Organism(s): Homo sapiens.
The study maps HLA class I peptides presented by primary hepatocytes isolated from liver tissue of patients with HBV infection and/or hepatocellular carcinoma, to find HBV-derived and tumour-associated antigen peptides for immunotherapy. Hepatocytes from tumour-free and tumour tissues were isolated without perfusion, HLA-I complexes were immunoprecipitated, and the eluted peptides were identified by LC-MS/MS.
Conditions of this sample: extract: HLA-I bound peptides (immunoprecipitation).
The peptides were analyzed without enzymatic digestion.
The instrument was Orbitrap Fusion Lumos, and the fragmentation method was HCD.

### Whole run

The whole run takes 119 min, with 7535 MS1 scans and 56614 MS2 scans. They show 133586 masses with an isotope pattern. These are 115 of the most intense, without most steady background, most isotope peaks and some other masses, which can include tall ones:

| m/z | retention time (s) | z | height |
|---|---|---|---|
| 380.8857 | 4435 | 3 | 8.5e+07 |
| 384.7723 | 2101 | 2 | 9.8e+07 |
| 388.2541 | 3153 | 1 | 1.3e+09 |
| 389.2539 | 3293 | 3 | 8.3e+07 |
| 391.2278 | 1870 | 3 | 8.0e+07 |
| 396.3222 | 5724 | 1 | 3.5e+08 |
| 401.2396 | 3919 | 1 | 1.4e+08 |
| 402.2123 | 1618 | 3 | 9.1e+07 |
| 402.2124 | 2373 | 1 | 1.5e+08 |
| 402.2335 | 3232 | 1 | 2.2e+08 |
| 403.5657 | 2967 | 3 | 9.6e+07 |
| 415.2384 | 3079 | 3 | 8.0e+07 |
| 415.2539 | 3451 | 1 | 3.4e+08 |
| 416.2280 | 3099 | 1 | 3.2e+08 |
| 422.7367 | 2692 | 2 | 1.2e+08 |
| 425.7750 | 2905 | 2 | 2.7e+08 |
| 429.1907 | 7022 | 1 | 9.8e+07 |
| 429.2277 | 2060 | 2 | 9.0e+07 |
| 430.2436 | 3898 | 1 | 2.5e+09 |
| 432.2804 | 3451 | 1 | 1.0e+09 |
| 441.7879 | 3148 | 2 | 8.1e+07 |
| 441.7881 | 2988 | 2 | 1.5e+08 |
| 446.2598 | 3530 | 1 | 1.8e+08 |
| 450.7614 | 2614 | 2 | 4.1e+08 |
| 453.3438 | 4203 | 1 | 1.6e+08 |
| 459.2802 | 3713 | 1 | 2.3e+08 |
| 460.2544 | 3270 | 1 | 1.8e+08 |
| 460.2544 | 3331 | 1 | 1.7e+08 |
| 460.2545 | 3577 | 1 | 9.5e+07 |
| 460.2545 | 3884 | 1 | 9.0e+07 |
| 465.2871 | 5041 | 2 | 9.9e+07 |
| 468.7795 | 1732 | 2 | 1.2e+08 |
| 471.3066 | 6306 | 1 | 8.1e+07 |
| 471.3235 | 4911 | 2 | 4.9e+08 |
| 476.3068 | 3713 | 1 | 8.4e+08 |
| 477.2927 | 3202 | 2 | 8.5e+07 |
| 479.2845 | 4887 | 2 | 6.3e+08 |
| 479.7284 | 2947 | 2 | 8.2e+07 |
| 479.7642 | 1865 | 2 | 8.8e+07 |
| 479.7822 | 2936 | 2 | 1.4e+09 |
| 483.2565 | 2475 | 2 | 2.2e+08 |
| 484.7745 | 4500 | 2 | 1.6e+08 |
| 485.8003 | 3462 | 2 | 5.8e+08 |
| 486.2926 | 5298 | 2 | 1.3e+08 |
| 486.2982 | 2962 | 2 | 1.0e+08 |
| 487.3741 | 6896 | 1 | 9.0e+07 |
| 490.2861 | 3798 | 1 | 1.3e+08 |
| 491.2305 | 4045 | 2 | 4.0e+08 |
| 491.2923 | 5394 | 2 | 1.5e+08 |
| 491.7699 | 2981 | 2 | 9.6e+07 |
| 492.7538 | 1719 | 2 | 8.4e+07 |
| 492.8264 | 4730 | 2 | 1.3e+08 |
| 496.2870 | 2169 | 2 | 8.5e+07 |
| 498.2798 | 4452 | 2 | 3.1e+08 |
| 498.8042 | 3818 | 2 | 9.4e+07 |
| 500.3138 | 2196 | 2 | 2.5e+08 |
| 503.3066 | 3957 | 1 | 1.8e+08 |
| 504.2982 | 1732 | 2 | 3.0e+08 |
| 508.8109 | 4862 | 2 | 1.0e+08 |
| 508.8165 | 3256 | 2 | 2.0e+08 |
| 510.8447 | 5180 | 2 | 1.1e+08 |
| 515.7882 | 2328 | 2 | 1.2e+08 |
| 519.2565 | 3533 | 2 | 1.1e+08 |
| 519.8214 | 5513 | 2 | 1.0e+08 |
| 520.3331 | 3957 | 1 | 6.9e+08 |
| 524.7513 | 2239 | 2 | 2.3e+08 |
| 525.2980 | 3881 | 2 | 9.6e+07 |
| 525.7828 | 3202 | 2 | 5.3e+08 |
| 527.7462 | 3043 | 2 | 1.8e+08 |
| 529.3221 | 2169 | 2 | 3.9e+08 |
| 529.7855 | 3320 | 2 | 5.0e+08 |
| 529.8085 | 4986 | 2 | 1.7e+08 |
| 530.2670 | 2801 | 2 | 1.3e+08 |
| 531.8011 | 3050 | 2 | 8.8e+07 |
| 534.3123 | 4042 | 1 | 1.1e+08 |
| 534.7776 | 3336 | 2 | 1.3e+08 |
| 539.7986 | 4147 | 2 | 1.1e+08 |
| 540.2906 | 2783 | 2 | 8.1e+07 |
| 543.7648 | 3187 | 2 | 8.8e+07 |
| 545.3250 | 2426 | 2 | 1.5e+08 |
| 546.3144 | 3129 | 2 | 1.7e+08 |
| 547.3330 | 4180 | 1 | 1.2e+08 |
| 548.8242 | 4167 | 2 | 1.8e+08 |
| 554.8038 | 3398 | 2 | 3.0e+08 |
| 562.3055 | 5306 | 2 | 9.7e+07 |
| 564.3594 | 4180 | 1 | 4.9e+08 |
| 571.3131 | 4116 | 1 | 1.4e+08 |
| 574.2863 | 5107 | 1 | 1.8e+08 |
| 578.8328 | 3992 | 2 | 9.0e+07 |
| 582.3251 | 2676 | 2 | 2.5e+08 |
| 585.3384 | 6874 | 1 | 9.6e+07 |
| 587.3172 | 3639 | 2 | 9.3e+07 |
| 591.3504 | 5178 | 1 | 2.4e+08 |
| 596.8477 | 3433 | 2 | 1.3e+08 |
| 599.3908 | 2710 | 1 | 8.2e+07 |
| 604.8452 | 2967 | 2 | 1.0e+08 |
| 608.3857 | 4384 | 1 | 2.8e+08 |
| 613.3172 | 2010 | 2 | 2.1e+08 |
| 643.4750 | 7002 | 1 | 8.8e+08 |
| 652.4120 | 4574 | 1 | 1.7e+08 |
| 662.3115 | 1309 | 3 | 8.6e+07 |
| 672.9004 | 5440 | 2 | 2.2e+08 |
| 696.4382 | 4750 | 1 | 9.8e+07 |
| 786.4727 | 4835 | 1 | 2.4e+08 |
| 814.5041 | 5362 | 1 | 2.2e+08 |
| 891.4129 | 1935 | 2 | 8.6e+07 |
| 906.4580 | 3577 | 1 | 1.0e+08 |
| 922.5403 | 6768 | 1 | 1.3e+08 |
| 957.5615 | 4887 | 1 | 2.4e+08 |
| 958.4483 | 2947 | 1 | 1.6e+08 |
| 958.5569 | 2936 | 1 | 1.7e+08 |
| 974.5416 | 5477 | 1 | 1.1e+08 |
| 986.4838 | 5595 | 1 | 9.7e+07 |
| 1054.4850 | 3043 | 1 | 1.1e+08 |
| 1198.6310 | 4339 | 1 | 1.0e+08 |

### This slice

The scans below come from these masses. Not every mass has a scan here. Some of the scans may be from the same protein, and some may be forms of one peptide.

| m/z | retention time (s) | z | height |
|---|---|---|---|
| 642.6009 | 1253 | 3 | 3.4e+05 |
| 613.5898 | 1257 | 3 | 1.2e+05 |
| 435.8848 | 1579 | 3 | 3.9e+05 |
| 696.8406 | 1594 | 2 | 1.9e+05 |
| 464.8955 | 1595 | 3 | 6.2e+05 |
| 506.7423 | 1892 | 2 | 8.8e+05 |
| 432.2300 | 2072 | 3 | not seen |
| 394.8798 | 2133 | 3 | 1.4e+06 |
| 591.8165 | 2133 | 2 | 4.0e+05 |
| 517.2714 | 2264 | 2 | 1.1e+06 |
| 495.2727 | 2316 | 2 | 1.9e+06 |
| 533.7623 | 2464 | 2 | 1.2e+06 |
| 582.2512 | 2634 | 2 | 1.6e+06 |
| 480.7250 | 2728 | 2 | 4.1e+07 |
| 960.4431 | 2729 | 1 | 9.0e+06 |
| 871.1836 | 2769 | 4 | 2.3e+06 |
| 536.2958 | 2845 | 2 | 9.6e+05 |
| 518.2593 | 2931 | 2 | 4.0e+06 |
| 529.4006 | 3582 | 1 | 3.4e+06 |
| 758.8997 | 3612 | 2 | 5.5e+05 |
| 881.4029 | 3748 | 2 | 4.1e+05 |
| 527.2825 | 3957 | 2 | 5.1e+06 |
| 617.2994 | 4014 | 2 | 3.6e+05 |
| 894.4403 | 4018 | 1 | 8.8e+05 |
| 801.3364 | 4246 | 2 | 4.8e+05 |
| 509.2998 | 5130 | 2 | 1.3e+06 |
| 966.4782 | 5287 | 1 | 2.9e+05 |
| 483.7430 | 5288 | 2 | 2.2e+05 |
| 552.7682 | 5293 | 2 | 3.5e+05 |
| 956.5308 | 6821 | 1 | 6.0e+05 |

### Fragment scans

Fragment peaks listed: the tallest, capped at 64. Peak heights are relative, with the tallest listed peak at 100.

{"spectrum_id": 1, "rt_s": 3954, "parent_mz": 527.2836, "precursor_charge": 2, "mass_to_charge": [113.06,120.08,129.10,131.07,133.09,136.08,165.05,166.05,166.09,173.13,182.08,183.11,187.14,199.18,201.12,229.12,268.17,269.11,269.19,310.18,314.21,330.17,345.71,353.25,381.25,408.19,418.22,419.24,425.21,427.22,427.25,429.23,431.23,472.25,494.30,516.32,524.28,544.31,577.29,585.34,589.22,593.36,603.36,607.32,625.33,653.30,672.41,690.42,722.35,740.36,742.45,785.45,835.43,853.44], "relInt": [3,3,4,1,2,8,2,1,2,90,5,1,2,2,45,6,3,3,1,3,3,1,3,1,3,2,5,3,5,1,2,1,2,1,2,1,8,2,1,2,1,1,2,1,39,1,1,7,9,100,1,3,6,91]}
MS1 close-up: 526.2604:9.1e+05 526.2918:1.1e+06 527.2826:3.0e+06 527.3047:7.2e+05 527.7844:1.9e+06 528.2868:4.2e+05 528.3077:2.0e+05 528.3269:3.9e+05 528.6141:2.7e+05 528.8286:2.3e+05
Peak identities: 136.08 -> imm. Y | 173.13 -> a2 | 182.08 -> y1 | 183.11 -> b2-H2O | 201.12 -> b2 | 229.12 -> internal ID | 269.11 -> y2 | 314.21 -> b3 | 330.17 -> internal IDT | 408.19 -> y3-NH3 | 418.22 -> y7-H2O 2+ | 425.21 -> y3 | 427.22 -> y7 2+ | 429.23 -> b4 | 472.25 -> internal DTVR | 524.28 -> y4 | 607.32 -> y5-H2O | 625.33 -> y5 | 722.35 -> y6-H2O | 740.36 -> y6 | 785.45 -> b7 | 835.43 -> y7-H2O | 853.44 -> y7
Possible identities:
- SLIDTVRSY - 0.99
From: 5-aminolevulinate synthase, non-specific, mitochondrial (ALAS1, P13196)

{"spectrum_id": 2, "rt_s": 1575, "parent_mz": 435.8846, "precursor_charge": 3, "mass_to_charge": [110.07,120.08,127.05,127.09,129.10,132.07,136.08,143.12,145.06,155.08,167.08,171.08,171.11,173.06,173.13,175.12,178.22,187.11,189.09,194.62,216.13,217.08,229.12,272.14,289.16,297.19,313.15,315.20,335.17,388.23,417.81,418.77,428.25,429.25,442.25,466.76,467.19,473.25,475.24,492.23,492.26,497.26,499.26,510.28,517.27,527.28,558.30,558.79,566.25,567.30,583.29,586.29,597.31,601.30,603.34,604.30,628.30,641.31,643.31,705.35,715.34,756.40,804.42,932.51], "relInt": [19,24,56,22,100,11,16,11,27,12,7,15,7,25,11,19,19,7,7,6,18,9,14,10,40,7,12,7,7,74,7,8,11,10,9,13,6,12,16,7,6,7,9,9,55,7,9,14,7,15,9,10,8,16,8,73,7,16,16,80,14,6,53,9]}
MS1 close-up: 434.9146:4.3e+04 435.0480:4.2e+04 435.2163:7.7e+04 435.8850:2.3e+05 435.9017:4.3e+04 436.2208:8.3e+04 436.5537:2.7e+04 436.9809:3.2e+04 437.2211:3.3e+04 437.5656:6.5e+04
Peak identities: 145.06 -> a2 | 171.08 -> internal TS-H2O | 173.06 -> b2 | 175.12 -> y1 | 189.09 -> internal TS | 194.62 -> y3 2+ | 216.13 -> internal SK | 217.08 -> internal SE | 229.12 -> internal EV | 272.14 -> y2-NH3 | 289.16 -> y2 | 297.19 -> internal SKV-H2O | 315.20 -> internal SKV | 388.23 -> y3 | 429.25 -> internal NSKV | 466.76 -> y8 2+ | 499.26 -> y4-H2O | 510.28 -> y9 2+ | 517.27 -> y4 | 558.30 -> y10-H2O 2+ | 558.79 -> y10-NH3 2+ | 567.30 -> y10 2+ | 583.29 -> b6-H2O | 586.29 -> y5-H2O | 601.30 -> b6 | 604.30 -> y5 | 705.35 -> y6 | 804.42 -> y7 | 932.51 -> y8
Possible identities:
- GDNSKVTSEVNR - 0.99
From: Flotillin-2 (FLOT2, Q14254)

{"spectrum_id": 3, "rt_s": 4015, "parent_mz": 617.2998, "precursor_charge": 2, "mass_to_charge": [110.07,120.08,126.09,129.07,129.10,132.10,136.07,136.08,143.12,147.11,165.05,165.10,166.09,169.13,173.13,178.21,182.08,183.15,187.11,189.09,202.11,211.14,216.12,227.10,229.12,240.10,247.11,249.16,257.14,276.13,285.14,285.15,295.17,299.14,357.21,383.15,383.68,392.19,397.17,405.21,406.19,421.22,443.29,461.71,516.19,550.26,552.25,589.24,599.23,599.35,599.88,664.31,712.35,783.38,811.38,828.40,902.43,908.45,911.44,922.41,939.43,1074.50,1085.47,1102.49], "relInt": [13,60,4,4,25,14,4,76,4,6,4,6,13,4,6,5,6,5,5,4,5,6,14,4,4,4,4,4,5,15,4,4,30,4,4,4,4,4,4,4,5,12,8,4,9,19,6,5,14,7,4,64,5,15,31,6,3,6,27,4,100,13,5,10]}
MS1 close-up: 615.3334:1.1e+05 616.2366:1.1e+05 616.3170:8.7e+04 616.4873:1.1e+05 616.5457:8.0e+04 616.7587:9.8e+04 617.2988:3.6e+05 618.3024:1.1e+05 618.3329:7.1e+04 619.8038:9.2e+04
Peak identities: 120.08 -> imm. F | 132.10 -> y1 | 136.08 -> imm. Y | 276.13 -> internal FQ | 295.17 -> y2 | 405.21 -> y3-H2O | 406.19 -> b6 2+ | 421.22 -> b3 | 461.71 -> b7-NH3 2+ | 550.26 -> b4 | 664.31 -> b5 | 783.38 -> a6 | 811.38 -> b6 | 911.44 -> a7 | 922.41 -> b7-NH3 | 939.43 -> b7 | 1074.50 -> a8 | 1085.47 -> b8-NH3 | 1102.49 -> b8
Possible identities:
- RTYENFQYL - 0.99
From: C-type lectin domain family 10 member A (CLEC10A, Q8IUN9)

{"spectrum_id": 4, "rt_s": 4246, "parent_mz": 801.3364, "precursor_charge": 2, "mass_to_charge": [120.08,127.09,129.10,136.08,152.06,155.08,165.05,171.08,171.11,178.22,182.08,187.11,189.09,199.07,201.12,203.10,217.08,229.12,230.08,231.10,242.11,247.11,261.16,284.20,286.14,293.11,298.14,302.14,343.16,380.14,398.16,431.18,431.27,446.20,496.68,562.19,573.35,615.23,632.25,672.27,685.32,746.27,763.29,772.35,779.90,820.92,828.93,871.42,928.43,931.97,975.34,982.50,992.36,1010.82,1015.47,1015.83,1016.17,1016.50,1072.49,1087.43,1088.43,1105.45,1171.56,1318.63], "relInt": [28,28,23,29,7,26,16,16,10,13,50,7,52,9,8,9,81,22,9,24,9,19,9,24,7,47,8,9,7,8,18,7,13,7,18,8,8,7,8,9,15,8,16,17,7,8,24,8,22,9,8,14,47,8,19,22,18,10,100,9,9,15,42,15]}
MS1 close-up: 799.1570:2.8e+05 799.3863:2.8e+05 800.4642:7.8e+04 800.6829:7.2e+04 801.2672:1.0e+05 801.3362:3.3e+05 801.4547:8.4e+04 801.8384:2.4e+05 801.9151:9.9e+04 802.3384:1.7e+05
Peak identities: 136.08 -> imm. Y | 182.08 -> y1 | 203.10 -> a2 | 231.10 -> b2 | 293.11 -> y2-H2O | 302.14 -> b3 | 343.16 -> internal NDL | 380.14 -> y3-H2O | 398.16 -> y3 | 431.18 -> b4 | 615.23 -> b6-NH3 | 632.25 -> b6 | 746.27 -> b7-NH3 | 763.29 -> b7 | 975.34 -> b9-NH3 | 992.36 -> b9 | 1087.43 -> b10-H2O | 1088.43 -> b10-NH3 | 1105.45 -> b10
Possible identities:
- TEAESNMNDLVSEY - 0.99
From: Tubulin beta chain (TUBB, P07437) (or a close relative)

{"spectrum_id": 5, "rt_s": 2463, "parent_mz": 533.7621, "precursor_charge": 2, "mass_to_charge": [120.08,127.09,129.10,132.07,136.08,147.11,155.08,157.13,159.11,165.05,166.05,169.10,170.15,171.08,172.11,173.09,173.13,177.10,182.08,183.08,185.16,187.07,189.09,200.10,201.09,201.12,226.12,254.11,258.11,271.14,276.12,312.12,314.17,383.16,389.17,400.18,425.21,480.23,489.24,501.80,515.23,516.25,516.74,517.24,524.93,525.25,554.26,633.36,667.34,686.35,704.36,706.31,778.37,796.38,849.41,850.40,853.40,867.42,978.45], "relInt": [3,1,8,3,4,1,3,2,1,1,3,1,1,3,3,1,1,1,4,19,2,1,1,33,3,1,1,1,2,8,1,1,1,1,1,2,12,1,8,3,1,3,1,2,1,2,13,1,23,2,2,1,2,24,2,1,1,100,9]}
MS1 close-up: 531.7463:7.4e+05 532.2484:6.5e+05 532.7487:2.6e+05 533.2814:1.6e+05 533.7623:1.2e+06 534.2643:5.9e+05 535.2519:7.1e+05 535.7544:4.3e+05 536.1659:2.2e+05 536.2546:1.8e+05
Peak identities: 136.08 -> imm. Y | 172.11 -> a2 | 173.09 -> internal AE-CO | 182.08 -> y1 | 183.08 -> b2-NH3 | 200.10 -> b2 | 201.09 -> internal AE | 254.11 -> b3-NH3 | 271.14 -> b3 | 314.17 -> internal AEL | 383.16 -> b4-NH3 | 400.18 -> b4 | 425.21 -> y3 | 489.24 -> y8-H2O 2+ | 554.26 -> y4 | 667.34 -> y5 | 778.37 -> y6-H2O | 796.38 -> y6 | 849.41 -> y7-H2O | 850.40 -> y7-NH3 | 867.42 -> y7 | 978.45 -> y8-NH3
Possible identities:
- AQAELESRY - 0.99
From: Golgin subfamily B member 1 (GOLGB1, Q14789)

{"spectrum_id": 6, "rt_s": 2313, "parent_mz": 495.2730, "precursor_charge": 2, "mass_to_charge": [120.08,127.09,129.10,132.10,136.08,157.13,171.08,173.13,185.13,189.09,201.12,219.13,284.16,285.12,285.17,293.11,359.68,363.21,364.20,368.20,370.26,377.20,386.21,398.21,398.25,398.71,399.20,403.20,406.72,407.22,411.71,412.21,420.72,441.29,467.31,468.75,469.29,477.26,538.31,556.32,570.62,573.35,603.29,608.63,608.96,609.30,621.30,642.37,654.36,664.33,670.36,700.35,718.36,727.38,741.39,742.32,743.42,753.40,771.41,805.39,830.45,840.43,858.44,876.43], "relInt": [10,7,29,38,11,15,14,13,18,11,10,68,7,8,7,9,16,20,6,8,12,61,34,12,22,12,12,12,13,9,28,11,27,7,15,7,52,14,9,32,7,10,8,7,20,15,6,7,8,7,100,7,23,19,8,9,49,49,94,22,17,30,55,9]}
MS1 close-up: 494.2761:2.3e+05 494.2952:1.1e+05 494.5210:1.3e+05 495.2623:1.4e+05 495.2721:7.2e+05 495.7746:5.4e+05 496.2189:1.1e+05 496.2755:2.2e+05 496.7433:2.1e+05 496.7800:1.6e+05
Peak identities: 132.10 -> y1 | 157.13 -> internal IA-CO | 171.08 -> internal TS-H2O | 185.13 -> internal IA | 189.09 -> internal TS | 201.12 -> y2-H2O | 219.13 -> y2 | 285.17 -> b2 | 370.26 -> a3 | 377.20 -> b7-H2O 2+ | 386.21 -> b7 2+ | 398.25 -> b3 | 420.72 -> b8-H2O 2+ | 441.29 -> a4 | 469.29 -> b4 | 538.31 -> b5-H2O | 556.32 -> b5 | 642.37 -> a6 | 670.36 -> b6 | 743.42 -> a7 | 753.40 -> b7-H2O | 771.41 -> b7 | 830.45 -> a8 | 840.43 -> b8-H2O | 858.44 -> b8
Possible identities:
- RQIASNTSL - 0.99
From: Mitogen-activated protein kinase kinase kinase 20 (MAP3K20, Q9NYL2)

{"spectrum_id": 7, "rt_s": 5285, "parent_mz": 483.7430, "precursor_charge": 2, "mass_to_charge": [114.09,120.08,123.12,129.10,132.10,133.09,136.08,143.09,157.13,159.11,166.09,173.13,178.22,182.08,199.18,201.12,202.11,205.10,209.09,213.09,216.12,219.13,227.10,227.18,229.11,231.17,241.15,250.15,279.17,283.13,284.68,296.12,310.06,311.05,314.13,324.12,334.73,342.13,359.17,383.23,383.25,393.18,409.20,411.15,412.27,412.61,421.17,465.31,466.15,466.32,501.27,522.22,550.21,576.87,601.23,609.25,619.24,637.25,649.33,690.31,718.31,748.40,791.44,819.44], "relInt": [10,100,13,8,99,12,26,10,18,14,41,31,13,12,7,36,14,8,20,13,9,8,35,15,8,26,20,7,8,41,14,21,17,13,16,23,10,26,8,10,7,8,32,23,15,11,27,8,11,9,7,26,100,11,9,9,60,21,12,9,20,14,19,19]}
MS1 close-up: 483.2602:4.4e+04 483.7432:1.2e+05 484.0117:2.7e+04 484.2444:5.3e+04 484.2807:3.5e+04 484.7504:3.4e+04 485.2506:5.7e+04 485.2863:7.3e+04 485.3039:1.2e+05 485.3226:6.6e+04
Peak identities: 114.09 -> y1-H2O | 132.10 -> y1 | 209.09 -> b2 | 231.17 -> y2 | 296.12 -> a3 | 314.13 -> internal PES | 324.12 -> b3 | 342.13 -> internal DPE | 393.18 -> a4 | 421.17 -> b4 | 522.22 -> a5 | 550.21 -> b5 | 609.25 -> a6 | 619.24 -> b6-H2O | 637.25 -> b6 | 718.31 -> b7-H2O
Possible identities:
- [Gln->pyro-Glu]-QPDPESVVL - 0.99
From: SEC23-interacting protein (SEC23IP, Q9Y6Y8)

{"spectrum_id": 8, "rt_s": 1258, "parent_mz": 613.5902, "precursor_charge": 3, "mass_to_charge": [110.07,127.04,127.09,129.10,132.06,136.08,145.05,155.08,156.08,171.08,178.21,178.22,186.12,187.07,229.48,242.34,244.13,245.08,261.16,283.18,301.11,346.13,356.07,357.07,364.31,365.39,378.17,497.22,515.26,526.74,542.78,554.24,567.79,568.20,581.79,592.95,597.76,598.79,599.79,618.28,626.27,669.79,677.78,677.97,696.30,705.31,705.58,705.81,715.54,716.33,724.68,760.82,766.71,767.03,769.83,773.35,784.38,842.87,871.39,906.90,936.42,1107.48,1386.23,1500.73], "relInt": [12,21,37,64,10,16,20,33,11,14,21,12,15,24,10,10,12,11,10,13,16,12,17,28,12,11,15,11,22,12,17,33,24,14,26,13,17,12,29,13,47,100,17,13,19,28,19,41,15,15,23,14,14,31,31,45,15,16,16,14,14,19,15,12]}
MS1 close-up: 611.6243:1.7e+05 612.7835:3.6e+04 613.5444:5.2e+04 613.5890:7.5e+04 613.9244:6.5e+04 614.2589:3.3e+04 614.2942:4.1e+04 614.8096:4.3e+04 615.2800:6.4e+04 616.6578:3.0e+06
Peak identities: 110.07 -> imm. H | 136.08 -> imm. Y | 156.08 -> y1 | 301.11 -> b4 | 378.17 -> y9-H2O 2+ | 497.22 -> y11 2+ | 515.26 -> y5 | 554.24 -> y13 2+ | 597.76 -> y14 2+ | 626.27 -> y15 2+ | 669.79 -> y16 2+ | 696.30 -> y17-H2O 2+ | 705.31 -> y17 2+ | 705.81 -> y17 2+ isotope | 716.33 -> y8 | 760.82 -> y18-H2O 2+ | 769.83 -> y18 2+ | 773.35 -> y9 | 936.42 -> y10 | 1107.48 -> y13
Possible identities:
- GGGEEASGSGGGYGGGSGKSSH - 0.99
From: Keratin, type I cytoskeletal 9 (KRT9, P35527) (or a close relative), a common contaminant

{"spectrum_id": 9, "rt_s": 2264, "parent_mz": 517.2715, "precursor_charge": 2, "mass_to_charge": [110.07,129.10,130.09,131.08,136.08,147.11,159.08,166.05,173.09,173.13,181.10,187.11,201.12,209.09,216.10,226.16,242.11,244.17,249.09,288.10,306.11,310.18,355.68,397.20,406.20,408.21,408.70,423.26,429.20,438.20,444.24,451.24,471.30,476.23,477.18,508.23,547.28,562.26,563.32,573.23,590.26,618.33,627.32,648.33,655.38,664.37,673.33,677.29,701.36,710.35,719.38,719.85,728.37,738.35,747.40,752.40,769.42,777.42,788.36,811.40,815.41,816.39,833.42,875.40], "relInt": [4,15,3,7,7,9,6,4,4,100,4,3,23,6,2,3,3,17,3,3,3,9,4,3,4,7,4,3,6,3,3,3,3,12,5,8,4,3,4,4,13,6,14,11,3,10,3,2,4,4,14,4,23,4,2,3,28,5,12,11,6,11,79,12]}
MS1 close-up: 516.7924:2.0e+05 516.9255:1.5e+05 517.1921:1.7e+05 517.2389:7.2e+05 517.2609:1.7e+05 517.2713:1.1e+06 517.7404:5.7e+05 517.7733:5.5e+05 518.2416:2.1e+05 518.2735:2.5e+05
Peak identities: 129.10 -> y1-H2O | 130.09 -> y1-NH3 | 147.11 -> y1 | 173.13 -> a2 | 201.12 -> b2 | 216.10 -> internal NT | 226.16 -> y2-H2O | 244.17 -> y2 | 249.09 -> internal TM[Oxidation] | 408.21 -> y7-H2O 2+ | 408.70 -> y7-NH3 2+ | 477.18 -> internal NTM[Oxidation]N | 618.33 -> y5 | 655.38 -> y6-CH4SO | 677.29 -> b6 | 719.38 -> y6 | 769.42 -> y7-CH4SO | 815.41 -> y7-H2O | 816.39 -> y7-NH3 | 833.42 -> y7
Possible identities:
- TVNTM[Oxidation]NLPK - 0.99
From: Lymphocyte antigen 96 (LY96, Q9Y6Y9)

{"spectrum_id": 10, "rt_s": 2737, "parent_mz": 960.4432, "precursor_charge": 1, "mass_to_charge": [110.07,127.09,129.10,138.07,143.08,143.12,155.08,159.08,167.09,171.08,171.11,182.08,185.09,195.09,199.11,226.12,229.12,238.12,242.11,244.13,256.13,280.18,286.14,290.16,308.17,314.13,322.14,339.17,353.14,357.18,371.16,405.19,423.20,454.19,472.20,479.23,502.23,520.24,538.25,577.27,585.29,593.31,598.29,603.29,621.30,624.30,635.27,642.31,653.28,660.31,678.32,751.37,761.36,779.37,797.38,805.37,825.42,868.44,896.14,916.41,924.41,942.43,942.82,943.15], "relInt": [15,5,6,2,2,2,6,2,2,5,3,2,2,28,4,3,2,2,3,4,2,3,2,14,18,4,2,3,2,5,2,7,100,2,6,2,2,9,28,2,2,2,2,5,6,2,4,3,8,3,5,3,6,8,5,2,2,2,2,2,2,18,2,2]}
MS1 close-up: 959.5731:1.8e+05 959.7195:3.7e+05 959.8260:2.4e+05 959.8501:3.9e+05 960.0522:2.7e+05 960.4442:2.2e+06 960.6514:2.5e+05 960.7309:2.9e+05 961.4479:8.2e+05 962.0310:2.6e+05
Peak identities: 110.07 -> imm. H | 143.12 -> internal GI-CO | 159.08 -> internal TG | 167.09 -> a2 | 171.11 -> internal GI | 182.08 -> y1 | 195.09 -> b2 | 199.11 -> internal PT | 229.12 -> internal ID | 238.12 -> internal PTG-H2O | 256.13 -> internal PTG | 280.18 -> a3 | 286.14 -> internal GID | 308.17 -> b3 | 314.13 -> internal DPT | 322.14 -> y3-H2O | 357.18 -> internal PTGT | 371.16 -> internal DPTG | 405.19 -> b4-H2O | 423.20 -> b4 | 538.25 -> y5 | 593.31 -> a6 | 603.29 -> b6-H2O | 621.30 -> b6 | 635.27 -> y6-H2O | 653.28 -> y6 | 660.31 -> b7-H2O | 678.32 -> b7 | 751.37 -> a8 | 761.36 -> b8-H2O | 779.37 -> b8 | 805.37 -> y8-H2O | 942.43 -> parent-H2O
Possible identities:
- HGIDPTGTY - 0.99
From: Tubulin beta chain (TUBB, P07437) (or a close relative)

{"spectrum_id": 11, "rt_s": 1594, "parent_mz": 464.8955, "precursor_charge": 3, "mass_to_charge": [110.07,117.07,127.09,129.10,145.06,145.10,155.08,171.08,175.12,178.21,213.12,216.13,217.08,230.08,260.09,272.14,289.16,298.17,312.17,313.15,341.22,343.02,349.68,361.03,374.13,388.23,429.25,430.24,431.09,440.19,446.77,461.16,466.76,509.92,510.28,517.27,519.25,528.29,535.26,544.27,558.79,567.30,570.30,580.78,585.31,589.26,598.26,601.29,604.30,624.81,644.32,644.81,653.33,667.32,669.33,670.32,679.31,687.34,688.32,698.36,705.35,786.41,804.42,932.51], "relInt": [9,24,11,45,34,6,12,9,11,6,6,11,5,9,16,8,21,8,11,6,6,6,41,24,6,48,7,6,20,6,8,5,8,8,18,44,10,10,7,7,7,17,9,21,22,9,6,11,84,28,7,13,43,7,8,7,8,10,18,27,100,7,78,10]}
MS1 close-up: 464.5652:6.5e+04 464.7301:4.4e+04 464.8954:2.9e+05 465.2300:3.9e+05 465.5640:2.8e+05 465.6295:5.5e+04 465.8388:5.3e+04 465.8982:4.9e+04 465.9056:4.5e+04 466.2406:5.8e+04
Compared with scan 2, this peptide measures about 87.03 Da heavier. Recurring here: scan 2's y4, y5, y6, y7, y8, y8 2+, y9 2+ and y10 2+. Moved by the same mass: scan 2's b2 to 260.09 (b3 here), b6 to 688.32 (b7 here).
Peak identities: 117.07 -> a2 | 145.06 -> b2 | 175.12 -> y1 | 216.13 -> internal SK | 217.08 -> internal SE | 230.08 -> internal DN | 260.09 -> b3 | 272.14 -> y2-NH3 | 289.16 -> y2 | 374.13 -> b4 | 388.23 -> y3 | 429.25 -> internal NSKV | 461.16 -> b5 | 466.76 -> y8 2+ | 510.28 -> y9 2+ | 517.27 -> y4 | 558.79 -> y10-NH3 2+ | 567.30 -> y10 2+ | 589.26 -> b6 | 604.30 -> y5 | 624.81 -> y11 2+ | 644.32 -> y12-H2O 2+ | 644.81 -> y12-NH3 2+ | 653.33 -> y12 2+ | 670.32 -> b7-H2O | 687.34 -> y6-H2O | 688.32 -> b7 | 705.35 -> y6 | 786.41 -> y7-H2O | 804.42 -> y7 | 932.51 -> y8
Possible identities:
- SGDNSKVTSEVNR - 0.99
From: Flotillin-2 (FLOT2, Q14254)

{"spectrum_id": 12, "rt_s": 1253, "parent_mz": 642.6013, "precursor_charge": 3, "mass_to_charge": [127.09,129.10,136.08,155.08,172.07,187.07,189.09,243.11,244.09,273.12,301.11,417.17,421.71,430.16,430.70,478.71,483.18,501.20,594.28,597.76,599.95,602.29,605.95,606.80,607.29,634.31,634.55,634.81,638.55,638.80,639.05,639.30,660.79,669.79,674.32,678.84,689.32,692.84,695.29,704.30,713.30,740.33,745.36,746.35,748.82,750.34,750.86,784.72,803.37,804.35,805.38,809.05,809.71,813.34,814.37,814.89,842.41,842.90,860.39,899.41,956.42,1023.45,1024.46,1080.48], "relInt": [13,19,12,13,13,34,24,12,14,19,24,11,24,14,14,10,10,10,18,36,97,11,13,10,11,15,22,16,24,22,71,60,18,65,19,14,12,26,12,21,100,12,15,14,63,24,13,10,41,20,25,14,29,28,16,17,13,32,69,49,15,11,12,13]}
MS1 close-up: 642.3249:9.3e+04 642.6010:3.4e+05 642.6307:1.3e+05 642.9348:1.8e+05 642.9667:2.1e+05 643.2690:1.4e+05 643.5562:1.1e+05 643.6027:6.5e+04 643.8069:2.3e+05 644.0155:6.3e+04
Against scan 8, the neutral mass is about 87.03 Da heavier. Shared peaks include that scan's b4. Moved by the same mass: that scan's y1 to 243.11 (y2 here), y5 to 602.29 (y6 here), y8 to 803.37 (y9 here), y9 to 860.39 (y10 here), y10 to 1023.45 (y11 here).
Peak identities: 136.08 -> imm. Y | 172.07 -> b3 | 187.07 -> internal GE | 243.11 -> y2 | 244.09 -> internal GGE | 273.12 -> a4 | 301.11 -> b4 | 417.17 -> y4 | 430.16 -> b5 | 430.70 -> y10 2+ | 483.18 -> b6-H2O | 501.20 -> b6 | 597.76 -> y14 2+ | 602.29 -> y6 | 660.79 -> y16-H2O 2+ | 669.79 -> y16 2+ | 689.32 -> y7 | 704.30 -> y17-H2O 2+ | 713.30 -> y17 2+ | 746.35 -> y8 | 748.82 -> y18 2+ | 803.37 -> y9 | 813.34 -> y19 2+ | 860.39 -> y10 | 1023.45 -> y11 | 1024.46 -> y11 isotope | 1080.48 -> y12
Possible identities:
- GGGEEASGSGGGYGGGSGKSSHS - 0.99
From: Keratin, type I cytoskeletal 9 (KRT9, P35527) (or a close relative), a common contaminant

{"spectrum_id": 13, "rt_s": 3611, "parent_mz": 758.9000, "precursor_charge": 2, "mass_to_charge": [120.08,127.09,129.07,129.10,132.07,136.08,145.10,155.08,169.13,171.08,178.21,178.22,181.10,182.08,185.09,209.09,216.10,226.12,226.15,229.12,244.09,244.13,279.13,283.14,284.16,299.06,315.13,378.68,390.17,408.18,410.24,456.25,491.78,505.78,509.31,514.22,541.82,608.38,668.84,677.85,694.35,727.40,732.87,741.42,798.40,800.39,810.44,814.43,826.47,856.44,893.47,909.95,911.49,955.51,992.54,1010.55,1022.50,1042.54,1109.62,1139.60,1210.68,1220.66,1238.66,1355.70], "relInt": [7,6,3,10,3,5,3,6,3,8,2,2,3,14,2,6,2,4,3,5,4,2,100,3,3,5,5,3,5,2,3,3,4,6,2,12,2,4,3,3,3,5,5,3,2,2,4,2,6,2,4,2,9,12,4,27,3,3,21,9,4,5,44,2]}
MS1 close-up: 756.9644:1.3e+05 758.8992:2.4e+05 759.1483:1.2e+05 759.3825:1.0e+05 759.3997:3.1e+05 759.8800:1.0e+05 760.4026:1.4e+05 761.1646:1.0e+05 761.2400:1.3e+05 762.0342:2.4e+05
Peak identities: 136.08 -> imm. Y | 169.13 -> a2 | 182.08 -> y1 | 185.09 -> internal PS | 226.15 -> internal PK | 229.12 -> internal VE | 279.13 -> y2 | 284.16 -> b3 | 390.17 -> y3-H2O | 408.18 -> y3 | 410.24 -> internal PSPK | 456.25 -> b9 2+ | 505.78 -> b10 2+ | 509.31 -> b5 | 608.38 -> b6 | 810.44 -> b8 | 893.47 -> b9-H2O | 911.49 -> b9 | 992.54 -> b10-H2O | 1010.55 -> b10 | 1109.62 -> b11 | 1210.68 -> a12 | 1220.66 -> b12-H2O | 1238.66 -> b12
Possible identities:
- VPSPKVSDTVVEPY - 0.99
From: Tubulin beta chain (TUBB, P07437) (or a close relative)

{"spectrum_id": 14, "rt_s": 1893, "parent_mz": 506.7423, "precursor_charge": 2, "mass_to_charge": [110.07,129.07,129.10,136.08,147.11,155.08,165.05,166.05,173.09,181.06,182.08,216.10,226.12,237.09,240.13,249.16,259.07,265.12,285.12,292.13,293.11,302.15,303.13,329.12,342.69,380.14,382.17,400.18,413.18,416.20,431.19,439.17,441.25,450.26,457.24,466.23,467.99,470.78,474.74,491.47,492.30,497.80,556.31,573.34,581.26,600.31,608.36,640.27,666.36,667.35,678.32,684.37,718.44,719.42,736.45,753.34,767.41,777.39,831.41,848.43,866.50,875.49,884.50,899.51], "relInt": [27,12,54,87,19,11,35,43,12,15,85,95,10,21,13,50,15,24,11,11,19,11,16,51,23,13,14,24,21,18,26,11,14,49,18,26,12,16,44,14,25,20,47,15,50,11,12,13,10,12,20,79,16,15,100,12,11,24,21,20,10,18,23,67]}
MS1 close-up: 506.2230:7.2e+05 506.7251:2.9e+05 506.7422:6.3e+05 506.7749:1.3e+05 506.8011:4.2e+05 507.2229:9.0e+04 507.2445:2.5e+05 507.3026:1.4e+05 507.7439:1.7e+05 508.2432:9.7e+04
Peak identities: 136.08 -> imm. Y | 182.08 -> y1 | 240.13 -> b2-NH3 | 265.12 -> y2-CH4SO | 329.12 -> y2 | 342.69 -> b6 2+ | 416.20 -> b7 2+ | 439.17 -> y3-H2O | 457.24 -> b4 | 474.74 -> parent-CH4SO 2+ | 556.31 -> b5 | 666.36 -> b6-H2O | 667.35 -> b6-NH3 | 684.37 -> b6 | 767.41 -> b7-CH4SO | 831.41 -> b7
Possible identities:
- KQAEVQM[Oxidation]Y - 0.99
From: Procollagen galactosyltransferase 1 (COLGALT1, Q8NBJ5)

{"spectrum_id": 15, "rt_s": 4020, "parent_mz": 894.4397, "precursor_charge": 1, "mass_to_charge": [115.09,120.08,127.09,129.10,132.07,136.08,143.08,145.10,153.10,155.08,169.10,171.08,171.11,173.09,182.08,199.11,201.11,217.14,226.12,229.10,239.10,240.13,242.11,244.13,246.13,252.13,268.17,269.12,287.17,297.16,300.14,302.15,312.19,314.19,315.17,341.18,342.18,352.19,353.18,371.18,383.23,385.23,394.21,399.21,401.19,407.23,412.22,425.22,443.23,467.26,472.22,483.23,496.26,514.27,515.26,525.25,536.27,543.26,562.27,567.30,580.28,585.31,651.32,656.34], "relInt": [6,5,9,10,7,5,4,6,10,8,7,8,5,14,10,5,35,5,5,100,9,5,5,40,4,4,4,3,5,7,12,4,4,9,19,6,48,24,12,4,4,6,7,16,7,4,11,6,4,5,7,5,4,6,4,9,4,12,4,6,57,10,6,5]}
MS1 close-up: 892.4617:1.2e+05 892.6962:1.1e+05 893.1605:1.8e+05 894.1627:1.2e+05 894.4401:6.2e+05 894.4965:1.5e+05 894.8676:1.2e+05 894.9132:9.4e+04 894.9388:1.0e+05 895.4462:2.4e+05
Peak identities: 136.08 -> imm. Y | 145.10 -> a2 | 173.09 -> b2 | 182.08 -> y1 | 239.10 -> y2 | 240.13 -> internal AAP | 244.13 -> b3 | 287.17 -> a4 | 297.16 -> b4-H2O | 300.14 -> internal APM | 302.15 -> internal MIG | 315.17 -> b4 | 342.18 -> internal PMI | 352.19 -> y3 | 371.18 -> internal AAPM | 394.21 -> b5-H2O | 399.21 -> internal PMIG | 412.22 -> b5 | 483.23 -> y4 | 515.26 -> a6 | 525.25 -> b6-H2O | 543.26 -> b6 | 580.28 -> y5 | 651.32 -> y6 | 656.34 -> b7
Possible identities:
- TAAAPMIGY - 0.99
From: Probable ATP-dependent RNA helicase DDX5 (DDX5, P17844)

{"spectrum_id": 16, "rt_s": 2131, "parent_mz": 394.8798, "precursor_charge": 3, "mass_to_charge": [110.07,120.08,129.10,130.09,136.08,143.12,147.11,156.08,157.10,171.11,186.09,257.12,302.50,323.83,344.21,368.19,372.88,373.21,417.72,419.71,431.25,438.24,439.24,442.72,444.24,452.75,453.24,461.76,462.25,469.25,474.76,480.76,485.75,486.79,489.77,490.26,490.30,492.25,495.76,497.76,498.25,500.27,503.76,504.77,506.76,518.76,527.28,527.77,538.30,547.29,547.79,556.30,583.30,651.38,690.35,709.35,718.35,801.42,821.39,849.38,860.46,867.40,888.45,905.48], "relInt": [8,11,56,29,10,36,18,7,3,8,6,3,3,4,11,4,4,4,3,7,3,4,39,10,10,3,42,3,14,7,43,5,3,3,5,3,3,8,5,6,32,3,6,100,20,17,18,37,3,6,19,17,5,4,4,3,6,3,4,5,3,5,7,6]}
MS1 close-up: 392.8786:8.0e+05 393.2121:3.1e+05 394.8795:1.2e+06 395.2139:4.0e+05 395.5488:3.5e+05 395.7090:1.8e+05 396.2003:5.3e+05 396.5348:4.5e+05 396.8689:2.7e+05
Peak identities: 120.08 -> imm. F | 129.10 -> y1-H2O | 130.09 -> y1-NH3 | 143.12 -> a2 | 147.11 -> y1 | 171.11 -> b2 | 344.21 -> b6 2+ | 444.24 -> b8-H2O 2+ | 453.24 -> b8 2+ | 497.76 -> y8-H2O 2+ | 498.25 -> y8-NH3 2+ | 506.76 -> y8 2+ | 518.76 -> b9 2+ | 547.29 -> y9-H2O 2+ | 547.79 -> y9-NH3 2+ | 556.30 -> y9 2+ | 709.35 -> y6 | 801.42 -> b7-NH3 | 888.45 -> b8-NH3 | 905.48 -> b8
Possible identities:
- AVFRGRMSMK - 0.99
From: Tubulin beta chain (TUBB, P07437) (or a close relative)

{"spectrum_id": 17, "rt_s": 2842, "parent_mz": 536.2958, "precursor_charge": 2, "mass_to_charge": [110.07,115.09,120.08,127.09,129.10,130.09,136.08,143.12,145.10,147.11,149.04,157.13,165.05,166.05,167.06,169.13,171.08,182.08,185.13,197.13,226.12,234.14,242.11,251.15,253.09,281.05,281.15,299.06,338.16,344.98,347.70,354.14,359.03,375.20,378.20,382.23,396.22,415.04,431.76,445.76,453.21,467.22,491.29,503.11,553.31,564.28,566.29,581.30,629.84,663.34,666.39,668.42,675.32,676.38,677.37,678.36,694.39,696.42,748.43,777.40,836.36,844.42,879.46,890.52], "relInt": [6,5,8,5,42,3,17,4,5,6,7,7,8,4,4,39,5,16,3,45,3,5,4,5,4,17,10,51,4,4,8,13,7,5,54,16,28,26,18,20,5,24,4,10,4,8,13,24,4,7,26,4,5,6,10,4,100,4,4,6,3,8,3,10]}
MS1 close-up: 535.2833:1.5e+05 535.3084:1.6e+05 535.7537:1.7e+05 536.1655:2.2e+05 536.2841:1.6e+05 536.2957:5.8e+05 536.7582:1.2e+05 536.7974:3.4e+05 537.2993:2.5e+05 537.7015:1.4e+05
Peak identities: 110.07 -> imm. H | 136.08 -> imm. Y | 182.08 -> y1 | 281.15 -> y2 | 347.70 -> b6 2+ | 354.14 -> internal SEH | 378.20 -> y3 | 396.22 -> b7 2+ | 445.76 -> b8 2+ | 453.21 -> internal VSEH | 467.22 -> internal SEHI | 491.29 -> y4 | 553.31 -> a5 | 564.28 -> b5-NH3 | 581.30 -> b5 | 666.39 -> a6 | 676.38 -> b6-H2O | 677.37 -> b6-NH3 | 694.39 -> b6 | 844.42 -> y7 | 890.52 -> b8
Possible identities:
- KVSEHIPVY - 0.99
From: Selenoprotein P (SELENOP, P49908)

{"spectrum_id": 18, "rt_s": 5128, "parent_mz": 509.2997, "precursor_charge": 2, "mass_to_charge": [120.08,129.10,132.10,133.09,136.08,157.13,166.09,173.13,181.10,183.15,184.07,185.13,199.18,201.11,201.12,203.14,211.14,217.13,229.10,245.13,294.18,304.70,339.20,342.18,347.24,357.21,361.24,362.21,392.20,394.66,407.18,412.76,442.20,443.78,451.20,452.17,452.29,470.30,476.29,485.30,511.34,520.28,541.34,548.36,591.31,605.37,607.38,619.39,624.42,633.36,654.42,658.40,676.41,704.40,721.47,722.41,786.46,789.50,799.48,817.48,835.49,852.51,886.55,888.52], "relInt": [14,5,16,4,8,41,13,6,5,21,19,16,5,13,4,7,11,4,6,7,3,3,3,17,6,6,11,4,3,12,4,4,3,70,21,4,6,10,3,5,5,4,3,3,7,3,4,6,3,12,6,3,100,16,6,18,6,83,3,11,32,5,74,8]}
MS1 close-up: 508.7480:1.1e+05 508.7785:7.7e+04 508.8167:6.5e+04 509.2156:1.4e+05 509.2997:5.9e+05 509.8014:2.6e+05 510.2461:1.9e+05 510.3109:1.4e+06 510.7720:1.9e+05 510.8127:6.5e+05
Peak identities: 120.08 -> imm. F | 166.09 -> y1 | 183.15 -> internal PL-CO | 201.11 -> a2 | 211.14 -> internal PL | 229.10 -> b2 | 339.20 -> internal PLGA | 342.18 -> b3 | 443.78 -> y8 2+ | 548.36 -> y4 | 619.39 -> y5 | 676.41 -> y6 | 789.50 -> y7 | 835.49 -> b8-NH3 | 852.51 -> b8 | 886.55 -> y8
Possible identities:
- MPLGARILF - 0.99
From: Cytochrome c oxidase assembly factor 1 homolog (COA1, Q9GZY4)

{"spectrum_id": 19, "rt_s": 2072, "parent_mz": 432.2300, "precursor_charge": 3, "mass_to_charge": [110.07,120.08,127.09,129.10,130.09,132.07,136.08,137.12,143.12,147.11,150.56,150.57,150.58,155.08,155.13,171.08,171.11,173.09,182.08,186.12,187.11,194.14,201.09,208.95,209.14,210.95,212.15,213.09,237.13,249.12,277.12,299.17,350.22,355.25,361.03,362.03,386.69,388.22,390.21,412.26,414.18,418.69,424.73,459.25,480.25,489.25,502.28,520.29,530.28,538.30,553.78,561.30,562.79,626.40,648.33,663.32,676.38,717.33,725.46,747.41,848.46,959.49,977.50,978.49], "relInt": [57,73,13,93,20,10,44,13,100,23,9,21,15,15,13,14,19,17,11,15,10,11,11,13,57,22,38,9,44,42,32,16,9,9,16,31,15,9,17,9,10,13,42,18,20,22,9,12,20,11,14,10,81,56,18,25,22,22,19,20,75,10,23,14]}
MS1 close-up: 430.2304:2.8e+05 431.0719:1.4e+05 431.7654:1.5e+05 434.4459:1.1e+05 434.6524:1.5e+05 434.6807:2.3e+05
Peak identities: 120.08 -> imm. F | 129.10 -> y1-H2O | 130.09 -> y1-NH3 | 143.12 -> a2 | 147.11 -> y1 | 171.11 -> b2 | 186.12 -> y2-H2O | 187.11 -> y2-NH3 | 424.73 -> y8 2+ | 480.25 -> y9-H2O 2+ | 489.25 -> y9 2+ | 553.78 -> y10-H2O 2+ | 562.79 -> y10 2+ | 676.38 -> y6 | 747.41 -> y7 | 848.46 -> y8 | 959.49 -> y9-H2O | 977.50 -> y9
Possible identities:
- AVFETATRNTGK - 0.99
From: Isocitrate dehydrogenase [NAD] subunit gamma, mitochondrial (IDH3G, P51553)

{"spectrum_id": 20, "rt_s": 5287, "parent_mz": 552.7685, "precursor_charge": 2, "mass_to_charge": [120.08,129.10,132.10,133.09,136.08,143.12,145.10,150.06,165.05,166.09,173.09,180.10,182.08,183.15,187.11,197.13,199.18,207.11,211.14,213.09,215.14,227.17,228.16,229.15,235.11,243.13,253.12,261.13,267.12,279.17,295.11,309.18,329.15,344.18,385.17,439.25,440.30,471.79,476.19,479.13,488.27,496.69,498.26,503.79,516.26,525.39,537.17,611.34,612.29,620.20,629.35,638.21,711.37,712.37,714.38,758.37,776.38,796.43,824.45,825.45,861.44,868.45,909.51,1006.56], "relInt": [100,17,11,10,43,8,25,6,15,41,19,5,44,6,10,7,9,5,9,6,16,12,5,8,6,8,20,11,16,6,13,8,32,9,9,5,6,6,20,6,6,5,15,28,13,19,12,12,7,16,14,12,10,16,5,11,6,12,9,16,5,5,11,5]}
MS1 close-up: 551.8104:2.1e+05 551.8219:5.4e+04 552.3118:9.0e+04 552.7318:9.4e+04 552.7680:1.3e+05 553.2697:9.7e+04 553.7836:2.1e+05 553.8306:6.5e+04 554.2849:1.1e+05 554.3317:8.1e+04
Peak identities: 120.08 -> imm. F | 136.08 -> imm. Y | 145.10 -> a2 | 173.09 -> b2 | 182.08 -> y1 | 199.18 -> internal LI-CO | 215.14 -> internal EL-CO | 227.17 -> internal LI | 243.13 -> internal EL | 261.13 -> internal IM[Oxidation] | 267.12 -> internal M[Oxidation]F-CO | 295.11 -> internal M[Oxidation]F | 329.15 -> y2 | 344.18 -> internal TEL | 385.17 -> b4-H2O | 476.19 -> y3 | 488.27 -> a5 | 498.26 -> b5-H2O | 516.26 -> b5 | 611.34 -> b6-H2O | 629.35 -> b6 | 758.37 -> b7-H2O | 776.38 -> b7 | 868.45 -> y7-CH4SO
Possible identities:
- TATELIM[Oxidation]FY - 0.99
From: NADH-ubiquinone oxidoreductase chain 4 (MT-ND4, P03905)

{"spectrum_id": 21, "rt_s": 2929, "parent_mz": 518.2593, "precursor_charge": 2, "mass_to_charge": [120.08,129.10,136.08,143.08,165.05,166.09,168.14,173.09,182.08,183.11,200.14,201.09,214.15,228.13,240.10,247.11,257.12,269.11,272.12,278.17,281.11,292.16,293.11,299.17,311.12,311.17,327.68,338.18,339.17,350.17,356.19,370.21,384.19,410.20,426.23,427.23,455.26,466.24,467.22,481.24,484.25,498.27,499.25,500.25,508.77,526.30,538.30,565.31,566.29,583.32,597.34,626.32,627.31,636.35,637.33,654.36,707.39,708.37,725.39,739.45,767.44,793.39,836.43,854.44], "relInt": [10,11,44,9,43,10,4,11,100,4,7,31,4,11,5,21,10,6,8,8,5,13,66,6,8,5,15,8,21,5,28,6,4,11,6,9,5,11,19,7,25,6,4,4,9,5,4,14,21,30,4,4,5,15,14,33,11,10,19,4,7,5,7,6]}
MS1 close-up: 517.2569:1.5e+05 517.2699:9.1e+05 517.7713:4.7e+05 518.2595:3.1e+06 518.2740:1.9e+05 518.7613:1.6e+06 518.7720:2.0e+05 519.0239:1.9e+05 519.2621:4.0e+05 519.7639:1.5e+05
Peak identities: 136.08 -> imm. Y | 143.08 -> internal AA | 173.09 -> internal AE-CO | 182.08 -> y1 | 200.14 -> a2 | 201.09 -> internal AE | 228.13 -> b2 | 257.12 -> internal QQ | 272.12 -> internal AAE | 293.11 -> y2-H2O | 299.17 -> internal QVA | 311.12 -> y2 | 338.18 -> b3-H2O | 339.17 -> b3-NH3 | 356.19 -> b3 | 370.21 -> internal QVAA | 427.23 -> internal QQVA | 455.26 -> internal VQQV | 466.24 -> b4-H2O | 467.22 -> b4-NH3 | 484.25 -> b4 | 565.31 -> b5-H2O | 566.29 -> b5-NH3 | 583.32 -> b5 | 636.35 -> b6-H2O | 637.33 -> b6-NH3 | 654.36 -> b6 | 707.39 -> b7-H2O | 708.37 -> b7-NH3 | 725.39 -> b7 | 836.43 -> b8-H2O | 854.44 -> b8
Possible identities:
- QVQQVAAEY - 0.99
From: Probable ATP-dependent RNA helicase DDX5 (DDX5, P17844)

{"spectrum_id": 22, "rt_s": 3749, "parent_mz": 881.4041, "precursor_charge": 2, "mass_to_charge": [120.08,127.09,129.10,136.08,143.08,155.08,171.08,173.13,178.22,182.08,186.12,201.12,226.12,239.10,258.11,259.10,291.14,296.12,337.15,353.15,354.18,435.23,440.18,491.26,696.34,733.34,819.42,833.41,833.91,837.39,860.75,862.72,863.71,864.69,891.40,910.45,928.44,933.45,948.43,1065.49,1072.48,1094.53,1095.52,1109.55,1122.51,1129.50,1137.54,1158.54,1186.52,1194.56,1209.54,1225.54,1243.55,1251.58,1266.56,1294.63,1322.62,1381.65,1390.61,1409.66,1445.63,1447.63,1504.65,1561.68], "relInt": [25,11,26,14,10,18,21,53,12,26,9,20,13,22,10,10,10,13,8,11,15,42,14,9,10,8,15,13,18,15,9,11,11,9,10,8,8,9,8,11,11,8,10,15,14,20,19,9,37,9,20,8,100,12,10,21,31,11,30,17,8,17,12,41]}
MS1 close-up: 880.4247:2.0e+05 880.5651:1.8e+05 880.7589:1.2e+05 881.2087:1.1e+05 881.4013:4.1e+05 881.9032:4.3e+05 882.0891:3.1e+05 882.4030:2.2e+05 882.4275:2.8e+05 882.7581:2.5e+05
Peak identities: 120.08 -> imm. F | 136.08 -> imm. Y | 173.13 -> a2 | 182.08 -> y1 | 201.12 -> b2 | 239.10 -> y2 | 259.10 -> internal GGGS | 296.12 -> y3 | 353.15 -> y4 | 354.18 -> b5-H2O | 440.18 -> y5 | 933.45 -> b11 | 1072.48 -> y12 | 1109.55 -> a13 | 1129.50 -> y13 | 1137.54 -> b13 | 1186.52 -> y14 | 1194.56 -> b14 | 1225.54 -> y15-H2O | 1243.55 -> y15 | 1251.58 -> b15 | 1294.63 -> a16 | 1322.62 -> b16 | 1381.65 -> a17 | 1390.61 -> y16 | 1409.66 -> b17 | 1447.63 -> y17 | 1504.65 -> y18 | 1561.68 -> y19
Possible identities:
- SLGGGFGGGSRGFGGASGGGY - 0.99
From: Keratin, type I cytoskeletal 9 (KRT9, P35527) (or a close relative), a common contaminant

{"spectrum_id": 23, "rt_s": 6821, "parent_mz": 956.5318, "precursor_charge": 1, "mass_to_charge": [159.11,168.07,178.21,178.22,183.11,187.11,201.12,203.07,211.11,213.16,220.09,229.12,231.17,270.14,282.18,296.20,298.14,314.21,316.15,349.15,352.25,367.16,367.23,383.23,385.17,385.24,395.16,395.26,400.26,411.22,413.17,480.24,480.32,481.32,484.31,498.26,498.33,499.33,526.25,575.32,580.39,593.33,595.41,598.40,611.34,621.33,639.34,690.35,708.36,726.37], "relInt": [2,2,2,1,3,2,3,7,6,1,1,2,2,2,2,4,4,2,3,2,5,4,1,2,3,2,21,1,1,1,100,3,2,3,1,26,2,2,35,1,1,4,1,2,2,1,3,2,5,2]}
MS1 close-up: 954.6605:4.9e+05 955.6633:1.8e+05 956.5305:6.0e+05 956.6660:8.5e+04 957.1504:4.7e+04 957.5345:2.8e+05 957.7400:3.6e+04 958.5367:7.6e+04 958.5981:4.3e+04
Peak identities: 159.11 -> internal VS-CO | 183.11 -> a2 | 187.11 -> internal VS | 201.12 -> internal IS | 203.07 -> internal SD | 211.11 -> b2 | 213.16 -> y2-H2O | 229.12 -> internal DL | 231.17 -> y2 | 270.14 -> a3 | 296.20 -> internal LIS-H2O | 298.14 -> b3 | 314.21 -> internal LIS | 316.15 -> internal SDL | 385.17 -> a4 | 395.16 -> b4-H2O | 413.17 -> b4 | 498.26 -> a5 | 526.25 -> b5 | 611.34 -> a6 | 621.33 -> b6-H2O | 639.34 -> b6 | 708.36 -> b7-H2O | 726.37 -> b7
Possible identities:
- [Gln->pyro-Glu]-QVSDLISVL - 0.99
From: Probable ATP-dependent RNA helicase DDX5 (DDX5, P17844)

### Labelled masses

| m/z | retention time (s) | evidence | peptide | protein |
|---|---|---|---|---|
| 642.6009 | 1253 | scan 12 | GGGEEASGSGGGYGGGSGKSSHS | KRT9 (or a close relative), a contaminant |
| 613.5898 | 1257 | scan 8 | GGGEEASGSGGGYGGGSGKSSH | KRT9 (or a close relative), a contaminant |
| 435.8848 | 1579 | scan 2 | GDNSKVTSEVNR | FLOT2 |
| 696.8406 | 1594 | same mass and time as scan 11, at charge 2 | SGDNSKVTSEVNR | FLOT2 |
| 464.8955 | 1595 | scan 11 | SGDNSKVTSEVNR | FLOT2 |
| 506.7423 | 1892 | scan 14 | KQAEVQM[Oxidation]Y | COLGALT1 |
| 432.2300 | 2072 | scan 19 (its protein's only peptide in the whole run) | AVFETATRNTGK | IDH3G (rests on one peptide) |
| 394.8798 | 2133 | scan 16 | AVFRGRMSMK | TUBB (or a close relative) |
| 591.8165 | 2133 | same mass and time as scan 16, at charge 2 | AVFRGRMSMK | TUBB (or a close relative) |
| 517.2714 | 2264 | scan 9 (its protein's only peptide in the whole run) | TVNTM[Oxidation]NLPK | LY96 (rests on one peptide) |
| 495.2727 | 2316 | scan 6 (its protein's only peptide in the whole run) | RQIASNTSL | MAP3K20 (rests on one peptide) |
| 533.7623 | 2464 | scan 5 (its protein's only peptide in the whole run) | AQAELESRY | GOLGB1 (rests on one peptide) |
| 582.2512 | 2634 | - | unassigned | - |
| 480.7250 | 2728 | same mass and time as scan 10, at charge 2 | HGIDPTGTY | TUBB (or a close relative) |
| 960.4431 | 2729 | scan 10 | HGIDPTGTY | TUBB (or a close relative) |
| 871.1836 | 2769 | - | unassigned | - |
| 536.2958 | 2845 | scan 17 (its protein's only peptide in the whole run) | KVSEHIPVY | SELENOP (rests on one peptide) |
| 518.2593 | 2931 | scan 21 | QVQQVAAEY | DDX5 |
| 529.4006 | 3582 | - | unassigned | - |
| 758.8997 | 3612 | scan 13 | VPSPKVSDTVVEPY | TUBB (or a close relative) |
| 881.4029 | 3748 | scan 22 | SLGGGFGGGSRGFGGASGGGY | KRT9 (or a close relative), a contaminant |
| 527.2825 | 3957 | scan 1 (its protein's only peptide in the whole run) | SLIDTVRSY | ALAS1 (rests on one peptide) |
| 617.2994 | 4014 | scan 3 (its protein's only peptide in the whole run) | RTYENFQYL | CLEC10A (rests on one peptide) |
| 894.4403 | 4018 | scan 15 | TAAAPMIGY | DDX5 |
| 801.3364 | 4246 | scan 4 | TEAESNMNDLVSEY | TUBB (or a close relative) |
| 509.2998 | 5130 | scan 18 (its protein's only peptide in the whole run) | MPLGARILF | COA1 (rests on one peptide) |
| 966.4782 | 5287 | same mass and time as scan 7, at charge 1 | [Gln->pyro-Glu]-QPDPESVVL | SEC23IP |
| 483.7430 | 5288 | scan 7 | [Gln->pyro-Glu]-QPDPESVVL | SEC23IP |
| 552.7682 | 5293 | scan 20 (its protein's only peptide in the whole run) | TATELIM[Oxidation]FY | MT-ND4 (rests on one peptide) |
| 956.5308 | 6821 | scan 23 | [Gln->pyro-Glu]-QVSDLISVL | DDX5 |

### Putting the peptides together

- Scans 2 and 11: 2 peptides of Flotillin-2 (FLOT2, Q14254). These scans cover residues 385-397 of its 428 residues.
- Scans 4, 10, 13 and 16: 4 peptides of Tubulin beta chain (TUBB, P07437). These scans cover residues 28-36, 170-183, 315-324 and 409-422 of its 444 residues. Each could also come from a close relative.
- Scans 8, 12 and 22: 3 peptides of Keratin, type I cytoskeletal 9 (KRT9, P35527), a common contaminant. These scans cover residues 85-105 and 601-623 of its 623 residues.
- Scans 15, 21 and 23: 3 peptides of Probable ATP-dependent RNA helicase DDX5 (DDX5, P17844). These scans cover residues 182-190, 452-460 and 598-606 of its 614 residues.